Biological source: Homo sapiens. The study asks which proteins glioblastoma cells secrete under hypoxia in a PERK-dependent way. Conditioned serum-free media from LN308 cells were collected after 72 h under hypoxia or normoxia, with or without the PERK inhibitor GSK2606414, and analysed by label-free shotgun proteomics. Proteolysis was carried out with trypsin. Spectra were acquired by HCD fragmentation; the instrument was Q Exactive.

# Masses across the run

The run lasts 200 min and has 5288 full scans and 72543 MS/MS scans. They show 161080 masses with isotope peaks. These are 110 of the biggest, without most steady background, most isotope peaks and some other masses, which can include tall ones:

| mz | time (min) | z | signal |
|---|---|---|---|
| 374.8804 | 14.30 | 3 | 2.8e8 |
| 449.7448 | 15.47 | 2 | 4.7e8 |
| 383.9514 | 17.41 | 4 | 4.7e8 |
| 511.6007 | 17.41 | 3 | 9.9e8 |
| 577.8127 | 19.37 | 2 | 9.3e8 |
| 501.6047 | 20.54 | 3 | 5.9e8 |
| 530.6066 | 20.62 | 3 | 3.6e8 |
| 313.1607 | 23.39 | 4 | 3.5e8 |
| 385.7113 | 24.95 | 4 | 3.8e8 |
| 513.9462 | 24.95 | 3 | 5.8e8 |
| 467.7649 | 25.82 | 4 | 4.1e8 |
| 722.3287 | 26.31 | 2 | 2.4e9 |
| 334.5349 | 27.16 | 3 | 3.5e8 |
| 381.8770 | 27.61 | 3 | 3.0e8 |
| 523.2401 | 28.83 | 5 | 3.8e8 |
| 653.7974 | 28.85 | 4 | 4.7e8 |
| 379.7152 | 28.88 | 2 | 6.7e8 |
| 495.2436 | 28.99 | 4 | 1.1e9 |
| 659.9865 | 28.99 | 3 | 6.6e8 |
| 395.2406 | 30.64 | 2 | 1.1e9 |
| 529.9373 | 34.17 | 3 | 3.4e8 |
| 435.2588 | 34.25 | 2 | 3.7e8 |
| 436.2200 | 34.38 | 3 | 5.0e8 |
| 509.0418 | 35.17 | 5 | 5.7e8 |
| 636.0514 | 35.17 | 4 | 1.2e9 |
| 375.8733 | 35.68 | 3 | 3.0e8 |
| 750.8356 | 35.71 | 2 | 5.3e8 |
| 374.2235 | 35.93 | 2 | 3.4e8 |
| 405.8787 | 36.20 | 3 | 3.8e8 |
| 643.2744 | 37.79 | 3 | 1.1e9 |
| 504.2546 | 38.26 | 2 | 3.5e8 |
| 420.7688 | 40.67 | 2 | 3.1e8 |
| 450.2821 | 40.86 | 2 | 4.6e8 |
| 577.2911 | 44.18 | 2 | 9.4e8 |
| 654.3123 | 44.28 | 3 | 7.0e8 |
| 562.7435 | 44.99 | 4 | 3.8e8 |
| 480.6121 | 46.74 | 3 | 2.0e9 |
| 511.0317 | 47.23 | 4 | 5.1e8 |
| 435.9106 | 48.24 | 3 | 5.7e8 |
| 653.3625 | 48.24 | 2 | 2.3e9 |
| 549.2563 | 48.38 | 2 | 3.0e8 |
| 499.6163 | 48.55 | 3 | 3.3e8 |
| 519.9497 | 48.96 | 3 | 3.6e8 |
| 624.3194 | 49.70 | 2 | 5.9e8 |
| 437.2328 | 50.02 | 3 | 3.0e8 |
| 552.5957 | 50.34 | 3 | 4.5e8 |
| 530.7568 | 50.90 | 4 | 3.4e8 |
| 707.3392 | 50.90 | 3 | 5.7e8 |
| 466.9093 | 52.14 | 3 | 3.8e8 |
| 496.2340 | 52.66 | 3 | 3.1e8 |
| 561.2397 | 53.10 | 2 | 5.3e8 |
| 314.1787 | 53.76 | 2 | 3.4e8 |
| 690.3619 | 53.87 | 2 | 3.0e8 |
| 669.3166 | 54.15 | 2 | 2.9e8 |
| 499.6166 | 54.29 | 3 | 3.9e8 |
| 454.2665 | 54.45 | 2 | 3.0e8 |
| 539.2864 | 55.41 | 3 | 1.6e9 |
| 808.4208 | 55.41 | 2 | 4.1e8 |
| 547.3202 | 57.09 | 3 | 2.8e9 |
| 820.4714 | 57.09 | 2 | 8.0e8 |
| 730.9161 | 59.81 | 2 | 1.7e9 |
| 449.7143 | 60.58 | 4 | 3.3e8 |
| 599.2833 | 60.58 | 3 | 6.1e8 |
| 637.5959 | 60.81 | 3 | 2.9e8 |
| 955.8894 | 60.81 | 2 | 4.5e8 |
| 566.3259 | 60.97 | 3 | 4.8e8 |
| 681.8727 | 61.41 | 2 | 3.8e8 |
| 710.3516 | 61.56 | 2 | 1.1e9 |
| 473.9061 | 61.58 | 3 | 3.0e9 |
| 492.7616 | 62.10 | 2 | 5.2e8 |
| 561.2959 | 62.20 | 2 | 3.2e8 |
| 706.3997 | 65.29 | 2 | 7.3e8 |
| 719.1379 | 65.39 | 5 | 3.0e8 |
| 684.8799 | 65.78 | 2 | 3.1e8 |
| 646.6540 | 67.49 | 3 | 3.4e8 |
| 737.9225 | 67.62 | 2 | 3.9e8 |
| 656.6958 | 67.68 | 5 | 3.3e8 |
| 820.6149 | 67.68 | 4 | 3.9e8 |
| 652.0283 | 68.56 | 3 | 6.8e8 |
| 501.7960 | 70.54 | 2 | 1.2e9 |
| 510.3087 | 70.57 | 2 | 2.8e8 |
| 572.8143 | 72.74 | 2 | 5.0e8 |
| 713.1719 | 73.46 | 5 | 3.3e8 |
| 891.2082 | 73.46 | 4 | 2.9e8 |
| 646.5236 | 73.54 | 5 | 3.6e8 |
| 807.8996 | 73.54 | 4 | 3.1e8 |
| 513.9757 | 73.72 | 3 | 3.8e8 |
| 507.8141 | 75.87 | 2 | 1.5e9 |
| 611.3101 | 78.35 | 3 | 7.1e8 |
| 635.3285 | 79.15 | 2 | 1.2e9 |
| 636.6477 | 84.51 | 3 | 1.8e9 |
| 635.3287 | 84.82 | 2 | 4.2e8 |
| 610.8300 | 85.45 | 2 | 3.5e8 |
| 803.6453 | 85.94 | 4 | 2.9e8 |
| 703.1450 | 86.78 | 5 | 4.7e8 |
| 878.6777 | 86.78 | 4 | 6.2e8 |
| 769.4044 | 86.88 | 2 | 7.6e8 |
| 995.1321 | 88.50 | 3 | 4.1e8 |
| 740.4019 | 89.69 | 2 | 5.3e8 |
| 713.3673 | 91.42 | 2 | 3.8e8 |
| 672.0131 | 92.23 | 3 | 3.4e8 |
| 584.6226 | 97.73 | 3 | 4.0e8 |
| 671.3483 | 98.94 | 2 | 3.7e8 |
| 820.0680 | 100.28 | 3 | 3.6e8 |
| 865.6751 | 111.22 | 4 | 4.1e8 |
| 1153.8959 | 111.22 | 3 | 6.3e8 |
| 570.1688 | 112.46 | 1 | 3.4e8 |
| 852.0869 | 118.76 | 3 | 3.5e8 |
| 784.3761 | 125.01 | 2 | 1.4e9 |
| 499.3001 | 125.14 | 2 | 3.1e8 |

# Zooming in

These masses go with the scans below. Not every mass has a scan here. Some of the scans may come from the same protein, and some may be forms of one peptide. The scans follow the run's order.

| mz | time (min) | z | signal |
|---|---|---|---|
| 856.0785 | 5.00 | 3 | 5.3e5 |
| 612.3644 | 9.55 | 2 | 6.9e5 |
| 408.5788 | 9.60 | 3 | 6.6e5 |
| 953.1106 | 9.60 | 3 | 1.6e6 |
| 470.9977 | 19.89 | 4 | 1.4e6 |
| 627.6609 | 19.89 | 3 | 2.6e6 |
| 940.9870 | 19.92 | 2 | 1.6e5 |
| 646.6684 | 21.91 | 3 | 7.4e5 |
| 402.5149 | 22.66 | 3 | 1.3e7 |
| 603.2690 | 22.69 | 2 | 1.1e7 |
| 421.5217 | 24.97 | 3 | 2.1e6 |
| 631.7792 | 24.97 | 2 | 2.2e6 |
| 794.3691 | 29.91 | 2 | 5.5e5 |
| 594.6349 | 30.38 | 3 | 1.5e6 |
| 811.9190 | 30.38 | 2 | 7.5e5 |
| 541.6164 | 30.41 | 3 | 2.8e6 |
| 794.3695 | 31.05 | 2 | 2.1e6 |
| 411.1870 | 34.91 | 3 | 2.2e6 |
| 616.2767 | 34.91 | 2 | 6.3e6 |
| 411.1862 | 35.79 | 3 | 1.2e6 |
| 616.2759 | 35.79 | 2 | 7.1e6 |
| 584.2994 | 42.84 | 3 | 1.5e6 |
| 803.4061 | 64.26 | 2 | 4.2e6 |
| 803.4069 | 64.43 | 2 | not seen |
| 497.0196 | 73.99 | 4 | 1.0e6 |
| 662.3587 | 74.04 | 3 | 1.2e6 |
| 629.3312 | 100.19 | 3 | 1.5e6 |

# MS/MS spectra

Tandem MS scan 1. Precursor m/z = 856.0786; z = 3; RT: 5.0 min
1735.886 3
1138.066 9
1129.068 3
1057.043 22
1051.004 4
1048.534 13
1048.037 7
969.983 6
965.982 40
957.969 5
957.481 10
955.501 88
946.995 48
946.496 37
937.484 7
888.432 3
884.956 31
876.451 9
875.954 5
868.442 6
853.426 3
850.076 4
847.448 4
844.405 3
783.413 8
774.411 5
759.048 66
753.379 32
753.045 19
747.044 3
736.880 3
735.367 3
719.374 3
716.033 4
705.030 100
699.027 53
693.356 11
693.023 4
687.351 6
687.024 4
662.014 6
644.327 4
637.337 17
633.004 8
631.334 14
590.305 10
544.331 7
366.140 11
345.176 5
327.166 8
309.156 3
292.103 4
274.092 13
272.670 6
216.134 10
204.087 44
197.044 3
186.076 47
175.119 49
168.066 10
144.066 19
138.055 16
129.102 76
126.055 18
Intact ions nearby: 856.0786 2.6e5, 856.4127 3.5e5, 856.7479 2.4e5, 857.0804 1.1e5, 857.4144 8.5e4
Assigned peaks: no ion series assigned
Possible identities: unknown

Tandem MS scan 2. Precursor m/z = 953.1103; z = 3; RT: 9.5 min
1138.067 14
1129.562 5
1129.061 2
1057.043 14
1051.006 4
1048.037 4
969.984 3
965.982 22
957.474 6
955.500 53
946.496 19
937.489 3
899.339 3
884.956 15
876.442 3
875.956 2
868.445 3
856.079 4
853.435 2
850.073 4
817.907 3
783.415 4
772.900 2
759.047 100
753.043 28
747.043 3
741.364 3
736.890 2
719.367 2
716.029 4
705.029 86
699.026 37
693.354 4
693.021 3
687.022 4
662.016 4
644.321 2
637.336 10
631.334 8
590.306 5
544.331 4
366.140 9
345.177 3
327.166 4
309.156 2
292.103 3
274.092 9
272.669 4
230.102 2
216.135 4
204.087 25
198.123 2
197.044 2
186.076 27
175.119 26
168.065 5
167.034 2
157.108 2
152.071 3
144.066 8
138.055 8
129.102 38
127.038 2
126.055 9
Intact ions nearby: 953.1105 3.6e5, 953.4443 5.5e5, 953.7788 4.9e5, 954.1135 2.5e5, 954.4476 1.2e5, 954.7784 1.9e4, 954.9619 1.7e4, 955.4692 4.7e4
Assigned peaks: no ion series assigned
Possible identities: no reliable match

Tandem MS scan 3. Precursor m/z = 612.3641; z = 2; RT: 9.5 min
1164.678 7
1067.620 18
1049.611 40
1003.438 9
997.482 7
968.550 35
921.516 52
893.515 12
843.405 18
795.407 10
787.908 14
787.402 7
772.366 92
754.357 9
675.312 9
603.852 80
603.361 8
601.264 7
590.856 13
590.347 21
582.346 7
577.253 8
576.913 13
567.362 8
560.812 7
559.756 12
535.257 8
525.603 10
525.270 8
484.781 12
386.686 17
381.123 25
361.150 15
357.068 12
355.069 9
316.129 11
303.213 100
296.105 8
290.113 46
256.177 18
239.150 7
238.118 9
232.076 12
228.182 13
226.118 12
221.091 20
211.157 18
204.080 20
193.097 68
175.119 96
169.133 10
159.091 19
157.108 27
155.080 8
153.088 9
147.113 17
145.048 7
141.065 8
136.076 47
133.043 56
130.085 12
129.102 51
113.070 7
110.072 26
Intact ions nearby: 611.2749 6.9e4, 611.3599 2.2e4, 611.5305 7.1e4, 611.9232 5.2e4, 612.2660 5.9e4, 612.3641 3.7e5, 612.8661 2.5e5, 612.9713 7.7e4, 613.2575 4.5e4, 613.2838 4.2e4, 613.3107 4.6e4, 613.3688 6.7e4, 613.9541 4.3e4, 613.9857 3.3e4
Assigned peaks:
303.213: y2
175.119: y1
603.852: precursor-NH3(2+)
921.516: b8
1049.611: b9
968.550: y8
157.108: y1-H2O
256.177: b2
1067.620: y9
228.182: a2
484.781: y8(2+)
893.515: a8
567.362: b5
603.361: precursor-H2O(2+)
239.150: b2-NH3
Possible identities:
1. RVPLTPQEKR 99%
Protein: N-acetylgalactosaminyltransferase 7 (GALNT7, Q86SF2)

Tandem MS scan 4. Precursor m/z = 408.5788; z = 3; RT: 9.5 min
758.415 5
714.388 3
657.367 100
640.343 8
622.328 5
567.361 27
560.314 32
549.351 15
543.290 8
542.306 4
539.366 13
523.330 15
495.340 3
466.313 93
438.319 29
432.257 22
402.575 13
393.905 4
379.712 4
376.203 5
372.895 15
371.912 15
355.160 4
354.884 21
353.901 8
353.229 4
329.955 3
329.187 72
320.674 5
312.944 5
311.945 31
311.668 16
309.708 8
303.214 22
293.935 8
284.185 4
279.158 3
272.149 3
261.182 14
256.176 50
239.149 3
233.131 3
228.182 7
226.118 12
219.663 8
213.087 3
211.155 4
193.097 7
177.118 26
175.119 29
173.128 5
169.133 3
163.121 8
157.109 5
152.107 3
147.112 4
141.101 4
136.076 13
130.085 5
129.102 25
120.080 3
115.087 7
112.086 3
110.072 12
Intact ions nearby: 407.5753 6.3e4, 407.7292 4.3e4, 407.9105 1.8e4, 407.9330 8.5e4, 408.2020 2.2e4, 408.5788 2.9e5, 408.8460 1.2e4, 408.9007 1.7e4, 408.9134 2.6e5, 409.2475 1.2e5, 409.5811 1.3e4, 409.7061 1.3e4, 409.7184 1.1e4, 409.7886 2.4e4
The same neutral mass as scan 3, at another charge and at about the same time. Recurring here: that scan's b2, b5, y1 and y2.
Assigned peaks:
657.367: y5
466.313: b4
329.187: y5(2+)
256.176: b2
560.314: y4
175.119: y1
438.319: a4
567.361: b5
177.118: b3(2+)
432.257: y3
303.214: y2
549.351: b5-H2O
539.366: a5
402.575: precursor-H2O(3+)
226.118: PQ internal
640.343: y5-NH3
543.290: y4-NH3
228.182: a2
758.415: y6
157.109: y1-H2O
320.674: y5-NH3(2+)
379.712: y6(2+)
353.229: b3
284.185: b5(2+)
355.160: PQE internal
542.306: y4-H2O
272.149: y4-NH3(2+)
112.086: Imm-R-NH3
120.080: b2-NH3(2+)
239.149: b2-NH3
Possible identities:
1. RVPLTPQEKR 99%
Protein: N-acetylgalactosaminyltransferase 7 (GALNT7, Q86SF2)

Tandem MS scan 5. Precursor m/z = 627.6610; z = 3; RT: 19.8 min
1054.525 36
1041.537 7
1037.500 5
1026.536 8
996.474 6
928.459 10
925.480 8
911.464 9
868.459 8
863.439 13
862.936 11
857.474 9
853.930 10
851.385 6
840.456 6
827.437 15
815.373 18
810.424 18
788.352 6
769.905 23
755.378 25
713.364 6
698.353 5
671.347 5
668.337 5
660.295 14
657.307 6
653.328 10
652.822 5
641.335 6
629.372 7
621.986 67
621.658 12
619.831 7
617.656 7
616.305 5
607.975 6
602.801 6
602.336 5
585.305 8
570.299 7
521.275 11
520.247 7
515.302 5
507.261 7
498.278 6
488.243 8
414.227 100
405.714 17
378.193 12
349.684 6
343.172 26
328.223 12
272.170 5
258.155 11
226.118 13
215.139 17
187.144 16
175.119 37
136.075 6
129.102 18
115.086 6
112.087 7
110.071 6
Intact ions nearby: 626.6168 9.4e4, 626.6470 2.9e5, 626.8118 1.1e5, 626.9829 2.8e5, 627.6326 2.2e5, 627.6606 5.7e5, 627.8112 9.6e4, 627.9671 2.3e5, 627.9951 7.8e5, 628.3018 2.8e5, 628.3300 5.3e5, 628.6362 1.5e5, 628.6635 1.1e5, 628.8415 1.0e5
Assigned peaks:
414.227: y7(2+)
621.986: precursor-NH3(3+)
175.119: y1
1054.525: b10
343.172: b3
755.378: b7
769.905: y14(2+)
810.424: y7-NH3
405.714: y7-NH3(2+)
863.439: y16(2+) 13C
226.118: PQ internal
621.658: precursor-H2O(3+)
378.193: b7(2+)
862.936: y16(2+)
258.155: y4(2+)
853.930: b16(2+)
925.480: b9
1026.536: a10
868.459: b8
585.305: y5-NH3
570.299: b5
507.261: y9(2+)
112.087: Imm-R-NH3
713.364: y13(2+)
498.278: y4-NH3
349.684: b6(2+)
698.353: b6
515.302: y4
602.336: y5
1037.500: b10-NH3
Possible identities:
1. RADLNQGIGEPQSPSRR 99%
Protein: EF-hand domain-containing protein D2 (EFHD2, Q96C19)

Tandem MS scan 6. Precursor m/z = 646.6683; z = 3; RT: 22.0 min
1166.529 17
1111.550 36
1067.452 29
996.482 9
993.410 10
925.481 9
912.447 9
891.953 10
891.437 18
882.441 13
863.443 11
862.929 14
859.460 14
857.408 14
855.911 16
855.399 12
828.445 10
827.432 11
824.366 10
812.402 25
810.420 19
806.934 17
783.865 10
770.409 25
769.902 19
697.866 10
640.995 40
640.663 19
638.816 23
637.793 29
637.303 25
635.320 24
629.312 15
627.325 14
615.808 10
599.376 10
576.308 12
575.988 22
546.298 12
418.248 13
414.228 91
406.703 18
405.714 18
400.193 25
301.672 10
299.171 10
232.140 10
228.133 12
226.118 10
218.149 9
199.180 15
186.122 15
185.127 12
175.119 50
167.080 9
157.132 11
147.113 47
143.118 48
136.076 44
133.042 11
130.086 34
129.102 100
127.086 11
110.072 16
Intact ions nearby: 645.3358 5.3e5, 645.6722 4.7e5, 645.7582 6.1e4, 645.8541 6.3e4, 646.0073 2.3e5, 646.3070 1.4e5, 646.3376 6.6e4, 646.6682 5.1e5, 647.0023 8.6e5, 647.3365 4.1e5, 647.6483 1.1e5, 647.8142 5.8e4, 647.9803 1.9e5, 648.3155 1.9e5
Compared with scan 5, the neutral mass is about 57.02 Da heavier. The peaks in common include that scan's y1, y7(2+), y14(2+) and y16(2+). Shifted by that mass, divided by the ion's charge: scan 5's b3 to 400.193, b5 to 627.325, b7 to 812.402, b7(2+) to 406.703, b8 to 925.481.
Assigned peaks:
414.228: y7(2+)
175.119: y1
640.995: precursor-NH3(3+)
1111.550: b10
812.402: b7
400.193: b3
770.409: y14(2+) 13C
810.420: y7-NH3
769.902: y14(2+)
640.663: precursor-H2O(3+)
405.714: y7-NH3(2+)
406.703: b7(2+)
862.929: y16(2+)
627.325: b5
882.441: b16(2+)
418.248: y3
228.133: GIG internal
301.672: y5(2+)
299.171: QGI internal
996.482: y9-NH3
925.481: b8
Possible identities:
1. (+57.02)-RADLNQGIGEPQSPSRR 65%
Protein: EF-hand domain-containing protein D2 (EFHD2, Q96C19), if the peptide is right

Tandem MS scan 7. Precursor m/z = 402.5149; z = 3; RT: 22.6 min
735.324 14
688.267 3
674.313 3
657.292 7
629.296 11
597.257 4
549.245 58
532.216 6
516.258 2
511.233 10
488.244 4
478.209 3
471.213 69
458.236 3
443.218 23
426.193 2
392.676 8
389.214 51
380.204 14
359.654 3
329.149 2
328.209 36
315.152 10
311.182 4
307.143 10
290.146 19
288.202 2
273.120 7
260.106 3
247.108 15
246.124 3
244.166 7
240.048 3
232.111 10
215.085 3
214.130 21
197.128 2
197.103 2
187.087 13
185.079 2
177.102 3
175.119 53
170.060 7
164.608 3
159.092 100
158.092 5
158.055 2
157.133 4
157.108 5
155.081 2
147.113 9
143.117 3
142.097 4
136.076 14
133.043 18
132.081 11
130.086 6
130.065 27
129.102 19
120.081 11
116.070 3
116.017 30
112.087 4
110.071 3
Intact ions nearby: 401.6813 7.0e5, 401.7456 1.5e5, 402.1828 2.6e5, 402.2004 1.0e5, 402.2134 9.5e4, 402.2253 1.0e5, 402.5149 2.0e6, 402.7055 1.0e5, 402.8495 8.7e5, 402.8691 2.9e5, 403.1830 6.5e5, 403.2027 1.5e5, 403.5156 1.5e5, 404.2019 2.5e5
Assigned peaks:
159.092: Imm-W
471.213: b4
549.245: y4
175.119: y1
389.214: y3
443.218: a4
214.130: b2
290.146: y2
133.043: Imm-C(cam)
735.324: y5
629.296: a5
232.111: C(+57.02)V-CO internal
273.120: y2-NH3
657.292: b5
532.216: y4-NH3
158.092: y1-NH3
157.108: y1-H2O
311.182: b3
112.087: Imm-R-NH3
260.106: C(+57.02)V internal
359.654: y5-NH3(2+)
329.149: b5(2+)
197.103: b2-NH3
155.081: GP internal
Possible identities:
1. RGPC(+57.02)WC(+57.02)VDR 99%
Protein: Insulin-like growth factor-binding protein 6 (IGFBP6, P24592)

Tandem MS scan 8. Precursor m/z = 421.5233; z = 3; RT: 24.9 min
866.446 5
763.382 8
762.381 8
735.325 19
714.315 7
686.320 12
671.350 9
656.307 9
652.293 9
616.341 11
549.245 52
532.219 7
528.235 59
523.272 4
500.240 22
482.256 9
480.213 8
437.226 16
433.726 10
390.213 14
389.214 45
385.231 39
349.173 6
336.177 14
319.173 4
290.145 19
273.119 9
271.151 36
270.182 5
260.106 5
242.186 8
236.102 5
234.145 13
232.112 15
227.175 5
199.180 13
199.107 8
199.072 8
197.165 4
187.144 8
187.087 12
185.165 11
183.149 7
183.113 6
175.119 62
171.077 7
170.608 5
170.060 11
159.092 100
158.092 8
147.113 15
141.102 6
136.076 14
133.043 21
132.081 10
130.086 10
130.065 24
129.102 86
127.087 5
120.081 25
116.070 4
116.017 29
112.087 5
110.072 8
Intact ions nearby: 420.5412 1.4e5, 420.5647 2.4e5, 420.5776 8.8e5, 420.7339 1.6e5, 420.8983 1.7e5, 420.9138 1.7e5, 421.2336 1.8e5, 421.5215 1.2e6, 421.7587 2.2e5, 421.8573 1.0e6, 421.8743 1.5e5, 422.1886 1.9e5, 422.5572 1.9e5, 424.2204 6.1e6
Relative to scan 7, the neutral mass is about 57.03 Da heavier. Shared peaks include scan 7's y1, y2, y3, y4 and y5. Moved by the same mass: that scan's b2 to 271.151, b4 to 528.235, b5 to 714.315.
Assigned peaks:
159.092: Imm-W
175.119: y1
528.235: b4
549.245: y4
389.214: y3
271.151: b2
500.240: a4
133.043: Imm-C(cam)
290.145: y2
735.325: y5
686.320: a5
273.119: y2-NH3
158.092: y1-NH3
532.219: y4-NH3
714.315: b5
112.087: Imm-R-NH3
Possible identities:
1. (+57.02)-RGPC(+57.02)WC(+57.02)VDR 70%
Protein: Insulin-like growth factor-binding protein 6 (IGFBP6, P24592), if the peptide is right

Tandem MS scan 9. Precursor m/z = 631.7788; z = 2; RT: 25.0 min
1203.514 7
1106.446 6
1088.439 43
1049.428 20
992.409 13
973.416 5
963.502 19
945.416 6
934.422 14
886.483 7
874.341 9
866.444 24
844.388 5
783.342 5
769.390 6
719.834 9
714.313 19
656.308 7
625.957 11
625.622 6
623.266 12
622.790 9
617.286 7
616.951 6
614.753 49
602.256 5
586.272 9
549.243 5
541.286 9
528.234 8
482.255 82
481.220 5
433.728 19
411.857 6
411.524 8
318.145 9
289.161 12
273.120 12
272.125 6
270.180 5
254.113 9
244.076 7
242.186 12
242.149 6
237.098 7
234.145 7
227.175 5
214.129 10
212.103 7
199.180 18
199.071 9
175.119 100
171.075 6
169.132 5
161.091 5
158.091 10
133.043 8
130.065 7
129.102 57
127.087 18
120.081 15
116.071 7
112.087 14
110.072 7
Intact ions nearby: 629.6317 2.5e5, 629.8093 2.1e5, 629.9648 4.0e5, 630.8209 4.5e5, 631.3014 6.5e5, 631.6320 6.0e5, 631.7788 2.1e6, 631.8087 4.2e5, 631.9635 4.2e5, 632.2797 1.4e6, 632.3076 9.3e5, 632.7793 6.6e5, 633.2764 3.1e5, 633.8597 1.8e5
Against scan 7, this peptide measures about 57.02 Da heavier. Shared peaks include scan 7's y1 and y4. Shifted by that mass: scan 7's b4 to 528.234, b5 to 714.313.
Assigned peaks:
175.119: y1
1088.439: b8
1049.428: y8
714.313: b5
112.087: Imm-R-NH3
992.409: y7
623.266: precursor-NH3(2+)
273.120: y2-NH3
158.091: y1-NH3
214.129: b1
874.341: b6
133.043: Imm-C(cam)
528.234: b4
945.416: a7
549.243: y4
973.416: b7
Possible identities:
1. (+57.02)-RGPC(+57.02)WC(+57.02)VDR 65%
Protein: Insulin-like growth factor-binding protein 6 (IGFBP6, P24592), if the peptide is right

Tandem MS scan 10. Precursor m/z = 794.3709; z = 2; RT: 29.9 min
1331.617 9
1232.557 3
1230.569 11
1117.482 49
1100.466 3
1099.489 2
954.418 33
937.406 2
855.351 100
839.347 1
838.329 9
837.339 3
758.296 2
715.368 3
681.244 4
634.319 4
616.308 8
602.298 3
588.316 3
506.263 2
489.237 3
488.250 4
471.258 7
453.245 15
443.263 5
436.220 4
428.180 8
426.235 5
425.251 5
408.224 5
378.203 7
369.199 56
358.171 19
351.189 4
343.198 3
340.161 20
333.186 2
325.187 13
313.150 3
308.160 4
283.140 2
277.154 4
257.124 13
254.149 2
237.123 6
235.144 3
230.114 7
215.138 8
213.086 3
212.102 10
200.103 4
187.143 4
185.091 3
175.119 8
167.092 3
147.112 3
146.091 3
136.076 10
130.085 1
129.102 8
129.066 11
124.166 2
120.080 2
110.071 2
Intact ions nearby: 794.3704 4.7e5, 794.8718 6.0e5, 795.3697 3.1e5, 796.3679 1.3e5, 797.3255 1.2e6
Assigned peaks:
855.351: y6
369.199: y2
1117.482: y8
954.418: y7
340.161: b4-H2O
358.171: b4
453.245: b5-H2O
325.187: QTL-H2O internal
257.124: b3
1230.569: y9
129.066: b2
136.076: Imm-Y
212.102: PN internal
1331.617: y10
838.329: y6-NH3
175.119: y1
616.308: b6-H2O
215.138: TL internal
428.180: y6(2+)
471.258: b5
230.114: QT internal
378.203: TLY internal
443.263: a5
634.319: b6
681.244: PNC(+57.02)DH(+57.02) internal
277.154: LY internal
200.103: AQ internal
351.189: y2-H2O
187.143: TL-CO internal
837.339: y6-H2O
1100.466: y8-NH3
343.198: QTL internal
110.071: Imm-H
758.296: y5
506.263: QTLY internal
Possible identities:
1. GAQTLYVPNC(+57.02)DH(+57.02)R 75%
Protein: Insulin-like growth factor-binding protein 6 (IGFBP6, P24592), if the peptide is right

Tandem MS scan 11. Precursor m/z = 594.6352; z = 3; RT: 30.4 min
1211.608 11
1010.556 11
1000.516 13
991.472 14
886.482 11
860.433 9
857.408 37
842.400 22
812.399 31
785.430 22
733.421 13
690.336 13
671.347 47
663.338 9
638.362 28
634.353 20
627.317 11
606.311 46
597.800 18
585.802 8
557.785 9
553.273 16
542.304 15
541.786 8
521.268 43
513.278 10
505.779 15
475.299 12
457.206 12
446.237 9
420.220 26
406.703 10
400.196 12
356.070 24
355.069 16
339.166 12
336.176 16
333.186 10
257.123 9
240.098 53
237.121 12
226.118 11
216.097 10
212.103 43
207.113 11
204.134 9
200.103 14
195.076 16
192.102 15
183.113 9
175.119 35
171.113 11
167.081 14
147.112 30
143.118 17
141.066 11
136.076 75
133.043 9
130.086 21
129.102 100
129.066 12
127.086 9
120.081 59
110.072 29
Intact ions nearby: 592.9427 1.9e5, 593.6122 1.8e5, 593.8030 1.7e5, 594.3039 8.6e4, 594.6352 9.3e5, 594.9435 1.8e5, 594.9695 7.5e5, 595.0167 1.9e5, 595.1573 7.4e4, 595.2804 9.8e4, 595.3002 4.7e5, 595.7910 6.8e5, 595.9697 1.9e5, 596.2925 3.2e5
Assigned peaks:
671.347: y6
857.408: y8
175.119: y1
812.399: b7
336.176: y6(2+)
400.196: b3
627.317: b5
513.278: b4
406.703: b7(2+)
446.237: y4
Possible identities:
1. (+57.02)-RADLNQGIGEPQSPSR 65%
2. RAD(+57.02)LNQGIGEPQSPSR 10%
The site of the modification is ambiguous.
Protein: EF-hand domain-containing protein D2 (EFHD2, Q96C19), if the peptide is right

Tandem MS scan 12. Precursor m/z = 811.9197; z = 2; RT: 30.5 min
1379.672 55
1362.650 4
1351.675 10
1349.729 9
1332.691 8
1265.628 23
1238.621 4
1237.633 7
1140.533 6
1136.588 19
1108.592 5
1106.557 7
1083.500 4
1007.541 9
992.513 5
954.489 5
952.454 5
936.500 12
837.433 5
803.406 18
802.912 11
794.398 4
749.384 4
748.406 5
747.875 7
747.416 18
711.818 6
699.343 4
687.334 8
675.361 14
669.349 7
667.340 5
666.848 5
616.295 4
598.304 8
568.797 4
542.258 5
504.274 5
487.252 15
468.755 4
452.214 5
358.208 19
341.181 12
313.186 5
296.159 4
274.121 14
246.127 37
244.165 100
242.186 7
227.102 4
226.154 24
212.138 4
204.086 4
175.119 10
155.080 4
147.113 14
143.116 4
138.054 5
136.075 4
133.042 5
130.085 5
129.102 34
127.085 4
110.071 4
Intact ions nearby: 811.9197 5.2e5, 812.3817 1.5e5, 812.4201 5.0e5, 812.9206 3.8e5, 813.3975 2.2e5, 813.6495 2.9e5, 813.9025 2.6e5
Assigned peaks:
244.165: y2
1379.672: b13
246.127: a2
129.102: y1-H2O
226.154: y2-H2O
1265.628: b12
1136.588: b11
358.208: y3
803.406: precursor-NH3(2+)
487.252: y4
274.121: b2
675.361: y13(2+)
147.113: y1
936.500: b9
341.181: y3-NH3
802.912: precursor-H2O(2+)
1351.675: a13
1349.729: y13
1007.541: b10
1332.691: y13-NH3
687.334: y6
1237.633: a12
669.349: b6
954.489: y9
504.274: b10(2+)
666.848: y13-NH3(2+)
837.433: b8
133.042: a1
1108.592: a11
130.085: y1-NH3
1362.650: b13-NH3
616.295: y5
468.755: b9(2+)
568.797: b11(2+)
749.384: b7-NH3
Possible identities:
1. C(+57.02)LPARAPAVAEENPK 99%
Protein: Insulin-like growth factor-binding protein 6 (IGFBP6, P24592)

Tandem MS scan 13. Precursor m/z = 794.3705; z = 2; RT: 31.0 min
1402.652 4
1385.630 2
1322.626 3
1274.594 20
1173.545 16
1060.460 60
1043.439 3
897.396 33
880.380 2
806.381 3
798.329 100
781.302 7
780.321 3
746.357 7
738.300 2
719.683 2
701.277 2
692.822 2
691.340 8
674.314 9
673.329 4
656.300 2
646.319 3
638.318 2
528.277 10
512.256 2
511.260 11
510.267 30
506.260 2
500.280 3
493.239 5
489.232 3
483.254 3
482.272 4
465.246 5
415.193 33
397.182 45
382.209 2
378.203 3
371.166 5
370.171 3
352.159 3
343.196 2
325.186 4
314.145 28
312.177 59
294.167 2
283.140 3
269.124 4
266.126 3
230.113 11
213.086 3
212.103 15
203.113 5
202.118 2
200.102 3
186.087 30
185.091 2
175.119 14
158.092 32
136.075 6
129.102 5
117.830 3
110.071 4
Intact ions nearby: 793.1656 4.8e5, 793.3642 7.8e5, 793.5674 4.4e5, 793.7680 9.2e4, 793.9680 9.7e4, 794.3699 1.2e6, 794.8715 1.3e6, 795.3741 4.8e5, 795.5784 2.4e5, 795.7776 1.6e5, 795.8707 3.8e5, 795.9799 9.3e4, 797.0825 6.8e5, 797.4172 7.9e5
Assigned peaks:
798.329: y6
1060.460: y8
312.177: y2
397.182: b4-H2O
415.193: b4
897.396: y7
158.092: a2
186.087: b2
510.267: b5-H2O
314.145: b3
1274.594: y10
1173.545: y9
212.103: PN internal
175.119: y1
230.113: QT internal
528.277: b5
674.314: b6-NH3
691.340: b6
781.302: y6-NH3
136.075: Imm-Y
673.329: b6-H2O
110.071: Imm-H
1402.652: y11
325.186: QTL-H2O internal
500.280: a5
200.102: AQ internal
1043.439: y8-NH3
780.321: y6-H2O
378.203: TLY internal
202.118: QT-CO internal
692.822: y11-H2O(2+)
506.260: QTLY internal
343.196: QTL internal
294.167: y2-H2O
701.277: y5
1385.630: y11-NH3
Possible identities:
1. (+57.02)-GAQTLYVPNC(+57.02)DHR 70%
Protein: Insulin-like growth factor-binding protein 6 (IGFBP6, P24592), if the peptide is right

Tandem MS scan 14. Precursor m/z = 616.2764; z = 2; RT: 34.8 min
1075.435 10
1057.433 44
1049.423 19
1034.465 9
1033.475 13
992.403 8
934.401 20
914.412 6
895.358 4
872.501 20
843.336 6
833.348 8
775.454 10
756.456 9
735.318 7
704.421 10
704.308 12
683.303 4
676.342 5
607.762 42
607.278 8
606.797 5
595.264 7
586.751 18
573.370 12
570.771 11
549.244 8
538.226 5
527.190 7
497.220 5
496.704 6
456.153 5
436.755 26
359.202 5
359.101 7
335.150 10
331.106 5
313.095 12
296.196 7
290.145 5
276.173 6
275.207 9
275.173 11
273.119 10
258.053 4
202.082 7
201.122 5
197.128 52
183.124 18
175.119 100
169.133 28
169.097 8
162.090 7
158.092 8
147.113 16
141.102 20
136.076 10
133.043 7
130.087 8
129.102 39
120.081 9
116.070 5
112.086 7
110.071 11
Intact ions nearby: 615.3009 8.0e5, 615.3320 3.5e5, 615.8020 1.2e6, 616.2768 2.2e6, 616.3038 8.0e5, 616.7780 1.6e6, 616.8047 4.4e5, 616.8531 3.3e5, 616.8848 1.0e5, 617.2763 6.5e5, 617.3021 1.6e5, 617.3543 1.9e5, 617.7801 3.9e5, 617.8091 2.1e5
Compared with scan 7, the neutral mass is about 26.02 Da heavier. The peaks in common include scan 7's y1, y2, y4 and y5. Shifted by that mass: scan 7's b4 to 497.220, b5 to 683.303.
Assigned peaks:
175.119: y1
1057.433: b8
607.762: precursor-NH3(2+)
1049.423: y8
183.124: b1
273.119: y2-NH3
607.278: precursor-H2O(2+)
158.092: y1-NH3
992.403: y7
549.244: y4
133.043: Imm-C(cam)
112.086: Imm-R-NH3
735.318: y5
496.704: y7(2+)
843.336: b6
497.220: b4
290.145: y2
683.303: b5
895.358: y6
Possible identities:
1. (+26.02)-RGPC(+57.02)WC(+57.02)VDR 85%
Protein: Insulin-like growth factor-binding protein 6 (IGFBP6, P24592)

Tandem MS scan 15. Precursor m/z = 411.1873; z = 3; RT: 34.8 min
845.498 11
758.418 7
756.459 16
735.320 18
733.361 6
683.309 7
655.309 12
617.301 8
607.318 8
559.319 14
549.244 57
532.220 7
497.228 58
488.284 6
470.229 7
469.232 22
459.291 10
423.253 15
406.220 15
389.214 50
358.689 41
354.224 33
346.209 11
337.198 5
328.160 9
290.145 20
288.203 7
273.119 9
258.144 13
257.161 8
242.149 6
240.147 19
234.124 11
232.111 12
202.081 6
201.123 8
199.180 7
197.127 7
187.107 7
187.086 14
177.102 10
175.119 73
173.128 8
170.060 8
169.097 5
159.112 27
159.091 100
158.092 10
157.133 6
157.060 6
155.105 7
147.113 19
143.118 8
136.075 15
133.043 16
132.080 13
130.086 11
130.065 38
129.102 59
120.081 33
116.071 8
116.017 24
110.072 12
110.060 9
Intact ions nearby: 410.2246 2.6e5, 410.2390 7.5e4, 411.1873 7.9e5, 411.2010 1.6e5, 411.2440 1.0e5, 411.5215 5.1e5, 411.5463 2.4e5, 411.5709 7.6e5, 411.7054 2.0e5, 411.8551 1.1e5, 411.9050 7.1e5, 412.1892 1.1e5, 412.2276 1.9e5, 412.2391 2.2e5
The same neutral mass as scan 14, in a different charge state and at about the same time. Shared peaks include scan 14's b4, b5, y1, y2, y4 and y5.
Assigned peaks:
159.091: Imm-W
175.119: y1
497.228: b4
549.244: y4
389.214: y3
469.232: a4
290.145: y2
240.147: b2
735.320: y5
133.043: Imm-C(cam)
655.309: a5
158.092: y1-NH3
273.119: y2-NH3
532.220: y4-NH3
683.309: b5
337.198: b3
Possible identities:
1. (+26.02)-RGPC(+57.02)WC(+57.02)VDR 85%
Protein: Insulin-like growth factor-binding protein 6 (IGFBP6, P24592)

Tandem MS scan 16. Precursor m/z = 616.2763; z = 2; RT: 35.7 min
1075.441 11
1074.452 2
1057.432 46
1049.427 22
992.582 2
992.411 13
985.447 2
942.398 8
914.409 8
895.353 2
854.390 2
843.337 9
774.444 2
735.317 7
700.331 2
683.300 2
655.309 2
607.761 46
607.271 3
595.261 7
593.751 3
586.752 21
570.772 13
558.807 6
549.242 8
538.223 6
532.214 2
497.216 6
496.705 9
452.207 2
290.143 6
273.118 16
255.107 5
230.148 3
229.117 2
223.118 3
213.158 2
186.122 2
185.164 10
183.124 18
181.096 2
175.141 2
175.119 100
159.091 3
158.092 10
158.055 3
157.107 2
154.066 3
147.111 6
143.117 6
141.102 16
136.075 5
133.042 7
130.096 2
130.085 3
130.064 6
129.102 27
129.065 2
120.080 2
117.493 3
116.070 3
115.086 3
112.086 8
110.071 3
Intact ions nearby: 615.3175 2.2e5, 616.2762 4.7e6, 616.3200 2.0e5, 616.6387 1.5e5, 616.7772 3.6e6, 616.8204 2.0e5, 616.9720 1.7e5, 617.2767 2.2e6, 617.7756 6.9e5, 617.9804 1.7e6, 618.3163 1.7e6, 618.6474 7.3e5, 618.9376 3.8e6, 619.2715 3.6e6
Same precursor as scan 14. Recurring here: that scan's y1, y2, y4, y5, y6, y7, y7(2+) and y8.
Assigned peaks:
175.119: y1
1057.432: b8
607.761: precursor-NH3(2+)
1049.427: y8
183.124: b1
273.118: y2-NH3
992.411: y7
158.092: y1-NH3
843.337: b6
496.705: y7(2+)
942.398: b7
549.242: y4
112.086: Imm-R-NH3
914.409: a7
735.317: y5
133.042: Imm-C(cam)
290.143: y2
159.091: Imm-W
223.118: b2-NH3
607.271: precursor-H2O(2+)
157.107: y1-H2O
683.300: b5
895.353: y6
532.214: y4-NH3
655.309: a5
Possible identities:
1. (+26.02)-RGPC(+57.02)WC(+57.02)VDR 80%
Protein: Insulin-like growth factor-binding protein 6 (IGFBP6, P24592), if the peptide is right

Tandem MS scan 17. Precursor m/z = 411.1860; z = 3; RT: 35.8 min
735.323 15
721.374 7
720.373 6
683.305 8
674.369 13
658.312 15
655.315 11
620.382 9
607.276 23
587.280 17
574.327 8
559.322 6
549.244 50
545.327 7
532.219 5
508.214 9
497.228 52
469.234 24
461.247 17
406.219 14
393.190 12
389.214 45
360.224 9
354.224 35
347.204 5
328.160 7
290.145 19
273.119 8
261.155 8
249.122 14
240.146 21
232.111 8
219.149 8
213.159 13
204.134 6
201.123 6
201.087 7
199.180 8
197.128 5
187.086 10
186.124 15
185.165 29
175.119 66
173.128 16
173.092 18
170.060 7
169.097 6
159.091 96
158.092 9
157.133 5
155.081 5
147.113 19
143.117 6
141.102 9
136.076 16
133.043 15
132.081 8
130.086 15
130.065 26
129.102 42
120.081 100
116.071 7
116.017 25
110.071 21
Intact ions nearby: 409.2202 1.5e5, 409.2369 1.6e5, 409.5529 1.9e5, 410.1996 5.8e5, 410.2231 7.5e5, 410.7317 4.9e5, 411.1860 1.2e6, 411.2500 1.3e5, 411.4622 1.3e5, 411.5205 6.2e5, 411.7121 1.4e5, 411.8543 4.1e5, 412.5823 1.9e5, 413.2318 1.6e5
Same neutral mass as scan 14, in a different charge state. Recurring here: scan 14's b4, b5, y1, y2, y4 and y5.
Assigned peaks:
159.091: Imm-W
175.119: y1
497.228: b4
549.244: y4
389.214: y3
469.234: a4
240.146: b2
290.145: y2
735.323: y5
133.043: Imm-C(cam)
655.315: a5
158.092: y1-NH3
273.119: y2-NH3
683.305: b5
532.219: y4-NH3
Possible identities:
1. (+26.02)-RGPC(+57.02)WC(+57.02)VDR 85%
Protein: Insulin-like growth factor-binding protein 6 (IGFBP6, P24592)

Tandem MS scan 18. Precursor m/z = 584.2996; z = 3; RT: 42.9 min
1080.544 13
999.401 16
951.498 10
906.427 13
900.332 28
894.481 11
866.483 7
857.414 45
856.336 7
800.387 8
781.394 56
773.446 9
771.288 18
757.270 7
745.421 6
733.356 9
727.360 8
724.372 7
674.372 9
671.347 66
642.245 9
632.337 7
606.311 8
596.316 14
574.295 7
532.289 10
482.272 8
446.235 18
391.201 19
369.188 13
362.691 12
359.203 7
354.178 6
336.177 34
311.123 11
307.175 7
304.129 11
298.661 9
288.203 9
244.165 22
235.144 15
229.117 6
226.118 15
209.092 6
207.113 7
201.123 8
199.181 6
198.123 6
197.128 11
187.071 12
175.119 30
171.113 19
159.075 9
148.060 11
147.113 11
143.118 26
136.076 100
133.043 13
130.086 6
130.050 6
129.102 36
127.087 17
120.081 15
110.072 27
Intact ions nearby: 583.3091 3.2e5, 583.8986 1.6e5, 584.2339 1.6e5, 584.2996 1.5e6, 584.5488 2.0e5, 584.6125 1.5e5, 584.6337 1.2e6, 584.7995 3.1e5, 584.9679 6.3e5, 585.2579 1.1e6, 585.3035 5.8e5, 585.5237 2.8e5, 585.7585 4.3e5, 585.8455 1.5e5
Assigned peaks:
671.347: y6
781.394: b7
857.414: y8
336.177: y6(2+)
175.119: y1
391.201: b7(2+)
446.235: y4
596.316: b5
1080.544: b10
369.188: b3
362.691: b6(2+)
894.481: b8
951.498: b9
298.661: b5(2+)
482.272: b4
800.387: y7
359.203: y3
724.372: b6
574.295: y5
866.483: a8
354.178: b6-NH3(2+)
Possible identities:
1. (+26.02)-RADLNQGIGEPQSPSR 65%
Protein: EF-hand domain-containing protein D2 (EFHD2, Q96C19), if the peptide is right

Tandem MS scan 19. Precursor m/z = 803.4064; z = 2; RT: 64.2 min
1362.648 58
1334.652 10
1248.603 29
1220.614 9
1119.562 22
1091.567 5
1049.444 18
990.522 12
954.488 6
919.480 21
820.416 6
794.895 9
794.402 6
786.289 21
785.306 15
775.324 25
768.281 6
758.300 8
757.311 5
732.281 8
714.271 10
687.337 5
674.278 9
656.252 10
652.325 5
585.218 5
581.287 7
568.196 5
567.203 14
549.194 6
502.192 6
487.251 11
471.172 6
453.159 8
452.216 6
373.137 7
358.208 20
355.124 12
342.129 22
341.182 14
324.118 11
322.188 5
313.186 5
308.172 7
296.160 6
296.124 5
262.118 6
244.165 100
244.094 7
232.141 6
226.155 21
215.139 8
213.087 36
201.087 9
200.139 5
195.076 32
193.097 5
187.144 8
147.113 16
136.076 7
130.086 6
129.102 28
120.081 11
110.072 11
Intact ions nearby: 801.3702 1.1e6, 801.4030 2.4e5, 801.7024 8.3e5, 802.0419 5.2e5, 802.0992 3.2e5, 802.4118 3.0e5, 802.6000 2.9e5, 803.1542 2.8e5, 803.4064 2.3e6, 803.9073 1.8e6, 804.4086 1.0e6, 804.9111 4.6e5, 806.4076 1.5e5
Compared with scan 12, this peptide measures about 17.03 Da lighter. Shared peaks include that scan's y1, y2, y3, y4, y6 and y9. Shifted by that mass: that scan's b6 to 652.325, b8 to 820.416, b9 to 919.480, b10 to 990.522, b11 to 1119.562.
Assigned peaks:
244.165: y2
1362.648: b13
1248.603: b12
129.102: y1-H2O
1119.562: b11
226.155: y2-H2O
919.480: b9
358.208: y3
147.113: y1
341.182: y3-NH3
355.124: EEN-H2O internal
990.522: b10
487.251: y4
1334.652: a13
794.895: precursor-NH3(2+)
1220.614: a12
201.087: AE internal
244.094: EN internal
581.287: b5
373.137: EEN internal
954.488: y9
820.416: b8
794.402: precursor-H2O(2+)
130.086: y1-NH3
687.337: y6
1091.567: a11
652.325: b6
Possible identities:
1. C(+39.99)LPARAPAVAEENPK 70%
Protein: Insulin-like growth factor-binding protein 6 (IGFBP6, P24592), if the peptide is right

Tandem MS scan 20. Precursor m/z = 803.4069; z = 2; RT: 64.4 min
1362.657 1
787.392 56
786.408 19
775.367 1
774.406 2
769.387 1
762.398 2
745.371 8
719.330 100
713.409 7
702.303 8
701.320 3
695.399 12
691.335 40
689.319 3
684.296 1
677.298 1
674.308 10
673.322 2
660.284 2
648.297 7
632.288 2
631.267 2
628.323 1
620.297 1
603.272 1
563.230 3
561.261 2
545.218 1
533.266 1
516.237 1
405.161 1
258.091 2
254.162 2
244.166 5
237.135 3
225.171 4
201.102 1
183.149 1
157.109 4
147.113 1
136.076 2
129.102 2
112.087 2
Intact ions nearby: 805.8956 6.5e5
Assigned peaks: no ion series assigned
Possible identities: not identified

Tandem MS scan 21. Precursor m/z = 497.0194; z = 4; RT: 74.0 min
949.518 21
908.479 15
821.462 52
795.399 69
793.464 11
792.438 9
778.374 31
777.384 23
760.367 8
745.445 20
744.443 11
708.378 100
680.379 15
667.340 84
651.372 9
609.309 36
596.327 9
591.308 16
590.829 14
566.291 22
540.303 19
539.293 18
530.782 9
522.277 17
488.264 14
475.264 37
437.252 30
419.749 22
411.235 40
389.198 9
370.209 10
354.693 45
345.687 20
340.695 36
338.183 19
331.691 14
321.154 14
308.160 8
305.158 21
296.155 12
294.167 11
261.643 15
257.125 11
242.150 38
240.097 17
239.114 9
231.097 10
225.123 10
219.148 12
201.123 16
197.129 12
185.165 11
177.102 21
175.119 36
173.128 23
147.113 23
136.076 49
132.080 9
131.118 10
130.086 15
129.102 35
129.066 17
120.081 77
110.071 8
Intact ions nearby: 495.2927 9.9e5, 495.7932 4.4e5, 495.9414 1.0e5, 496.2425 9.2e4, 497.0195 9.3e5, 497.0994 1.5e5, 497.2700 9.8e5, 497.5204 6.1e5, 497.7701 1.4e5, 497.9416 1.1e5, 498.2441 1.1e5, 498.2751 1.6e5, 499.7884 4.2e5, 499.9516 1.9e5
Assigned peaks:
708.378: b6
667.340: y5
795.399: y6
821.462: b7
136.076: Imm-Y
354.693: b6(2+)
411.235: b7(2+)
242.150: LQ internal
475.264: b8(2+)
609.309: b5
175.119: y1
778.374: y6-NH3
437.252: y3
777.384: y6-H2O
566.291: y4
305.158: b5(2+)
949.518: b8
345.687: b6-H2O(2+)
338.183: y2
539.293: b9(2+)
522.277: b4
908.479: y7
680.379: a6
261.643: b4(2+)
321.154: y2-NH3
296.155: b5-H2O(2+)
793.464: a7
257.125: QQ internal
294.167: b2
370.209: LQQ internal
231.097: TE internal
389.198: y6-H2O(2+)
530.782: b9-NH3(2+)
110.071: Imm-H
Possible identities:
1. RHLDSVLQQLQTEVYR 99%
Protein: Insulin-like growth factor-binding protein 6 (IGFBP6, P24592)

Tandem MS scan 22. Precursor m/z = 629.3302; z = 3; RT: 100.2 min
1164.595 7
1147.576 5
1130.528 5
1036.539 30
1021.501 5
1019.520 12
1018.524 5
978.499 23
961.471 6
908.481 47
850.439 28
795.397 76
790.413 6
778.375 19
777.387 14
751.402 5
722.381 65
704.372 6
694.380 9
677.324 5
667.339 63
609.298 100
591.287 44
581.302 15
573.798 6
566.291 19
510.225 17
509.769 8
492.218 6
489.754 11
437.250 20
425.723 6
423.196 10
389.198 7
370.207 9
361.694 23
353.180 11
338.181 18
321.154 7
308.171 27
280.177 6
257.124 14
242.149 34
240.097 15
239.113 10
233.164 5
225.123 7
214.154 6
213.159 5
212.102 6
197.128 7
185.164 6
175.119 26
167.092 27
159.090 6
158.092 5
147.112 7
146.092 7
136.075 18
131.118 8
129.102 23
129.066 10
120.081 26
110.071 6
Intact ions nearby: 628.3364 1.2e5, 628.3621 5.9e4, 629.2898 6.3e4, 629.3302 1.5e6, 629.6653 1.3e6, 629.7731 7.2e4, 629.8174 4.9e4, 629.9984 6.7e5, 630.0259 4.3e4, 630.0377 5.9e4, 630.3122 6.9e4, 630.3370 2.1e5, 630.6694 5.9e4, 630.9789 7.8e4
Against scan 21, this peptide measures about 99.08 Da lighter. The peaks in common include that scan's y1, y2, y3, y4, y5, y6 and y7. Shifted by that mass, divided by the ion's charge: that scan's b4 to 423.196 (b3 here), b4(2+) to 212.102 (b3(2+) here), b5 to 510.225 (b4 here), b6 to 609.298 (b5 here), b7 to 722.381 (b6 here).
Assigned peaks:
609.298: b5
795.397: y6
722.381: b6
667.339: y5
908.481: y7
591.287: b5-H2O
242.149: LQ internal
1036.539: y8
850.439: b7
167.092: a1
308.171: b2
175.119: y1
978.499: b8
361.694: b6(2+)
437.250: y3
566.291: y4
778.375: y6-NH3
338.181: y2
136.075: Imm-Y
510.225: b4
581.302: a5
777.387: y6-H2O
257.124: QQ internal
1019.520: y8-NH3
489.754: b8(2+)
423.196: b3
370.207: LQQ internal
509.769: y8-H2O(2+)
389.198: y6-H2O(2+)
1164.595: y9
321.154: y2-NH3
214.154: LQ-CO internal
185.164: VL-CO internal
425.723: b7(2+)
961.471: b8-NH3
573.798: y9-H2O(2+)
704.372: b6-H2O
492.218: b4-H2O
110.071: Imm-H
280.177: a2
212.102: b3(2+)
213.159: VL internal
1147.576: y9-NH3
1018.524: y8-H2O
158.092: y1-NH3
Possible identities:
1. H(+57.02)LDSVLQQLQTEVYR 55%
2. (+57.02)-HLDSVLQQLQTEVYR 15%
The site of the modification is ambiguous.
Protein: Insulin-like growth factor-binding protein 6 (IGFBP6, P24592), if the peptide is right

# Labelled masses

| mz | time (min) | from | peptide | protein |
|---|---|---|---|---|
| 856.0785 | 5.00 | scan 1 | not assigned | - |
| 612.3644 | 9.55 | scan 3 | RVPLTPQEKR | GALNT7 |
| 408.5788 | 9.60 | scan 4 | RVPLTPQEKR | GALNT7 |
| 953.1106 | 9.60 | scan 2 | not assigned | - |
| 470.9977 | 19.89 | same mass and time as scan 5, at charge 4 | RADLNQGIGEPQSPSRR | EFHD2 |
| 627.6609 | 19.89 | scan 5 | RADLNQGIGEPQSPSRR | EFHD2 |
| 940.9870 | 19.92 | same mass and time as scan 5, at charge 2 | RADLNQGIGEPQSPSRR | EFHD2 |
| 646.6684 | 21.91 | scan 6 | (+57.02)-RADLNQGIGEPQSPSRR (uncertain) | EFHD2, if the peptide is right |
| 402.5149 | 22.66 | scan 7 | RGPC(+57.02)WC(+57.02)VDR | IGFBP6 |
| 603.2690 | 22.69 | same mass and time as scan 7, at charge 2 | RGPC(+57.02)WC(+57.02)VDR | IGFBP6 |
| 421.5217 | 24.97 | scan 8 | (+57.02)-RGPC(+57.02)WC(+57.02)VDR (uncertain) | IGFBP6, if the peptide is right |
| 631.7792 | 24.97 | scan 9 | (+57.02)-RGPC(+57.02)WC(+57.02)VDR (uncertain) | IGFBP6, if the peptide is right |
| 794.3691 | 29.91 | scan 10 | GAQTLYVPNC(+57.02)DH(+57.02)R (uncertain) | IGFBP6, if the peptide is right |
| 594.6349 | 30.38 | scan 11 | (+57.02)-RADLNQGIGEPQSPSR (uncertain) | EFHD2, if the peptide is right |
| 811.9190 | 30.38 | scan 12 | C(+57.02)LPARAPAVAEENPK | IGFBP6 |
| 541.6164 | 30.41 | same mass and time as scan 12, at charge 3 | C(+57.02)LPARAPAVAEENPK | IGFBP6 |
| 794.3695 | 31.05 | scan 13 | (+57.02)-GAQTLYVPNC(+57.02)DHR (uncertain) | IGFBP6, if the peptide is right |
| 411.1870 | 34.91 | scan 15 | (+26.02)-RGPC(+57.02)WC(+57.02)VDR | IGFBP6 |
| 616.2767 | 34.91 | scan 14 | (+26.02)-RGPC(+57.02)WC(+57.02)VDR | IGFBP6 |
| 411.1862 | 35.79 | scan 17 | (+26.02)-RGPC(+57.02)WC(+57.02)VDR | IGFBP6 |
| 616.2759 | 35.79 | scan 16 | (+26.02)-RGPC(+57.02)WC(+57.02)VDR (uncertain) | IGFBP6, if the peptide is right |
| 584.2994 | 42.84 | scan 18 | (+26.02)-RADLNQGIGEPQSPSR (uncertain) | EFHD2, if the peptide is right |
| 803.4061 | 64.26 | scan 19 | C(+39.99)LPARAPAVAEENPK (uncertain) | IGFBP6, if the peptide is right |
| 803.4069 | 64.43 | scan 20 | not assigned | - |
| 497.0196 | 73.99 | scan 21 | RHLDSVLQQLQTEVYR | IGFBP6 |
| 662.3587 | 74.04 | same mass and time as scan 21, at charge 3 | RHLDSVLQQLQTEVYR | IGFBP6 |
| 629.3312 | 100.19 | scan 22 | H(+57.02)LDSVLQQLQTEVYR (uncertain) | IGFBP6, if the peptide is right |

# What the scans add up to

- Scans 7, 12, 14, 15, 17 and 21: 3 peptides of Insulin-like growth factor-binding protein 6 (IGFBP6, P24592). These scans cover residues 104-118, 165-180 and 209-217 of its 240 residues. Scans 8, 9, 10, 13, 16, 19 and 22 may belong here too.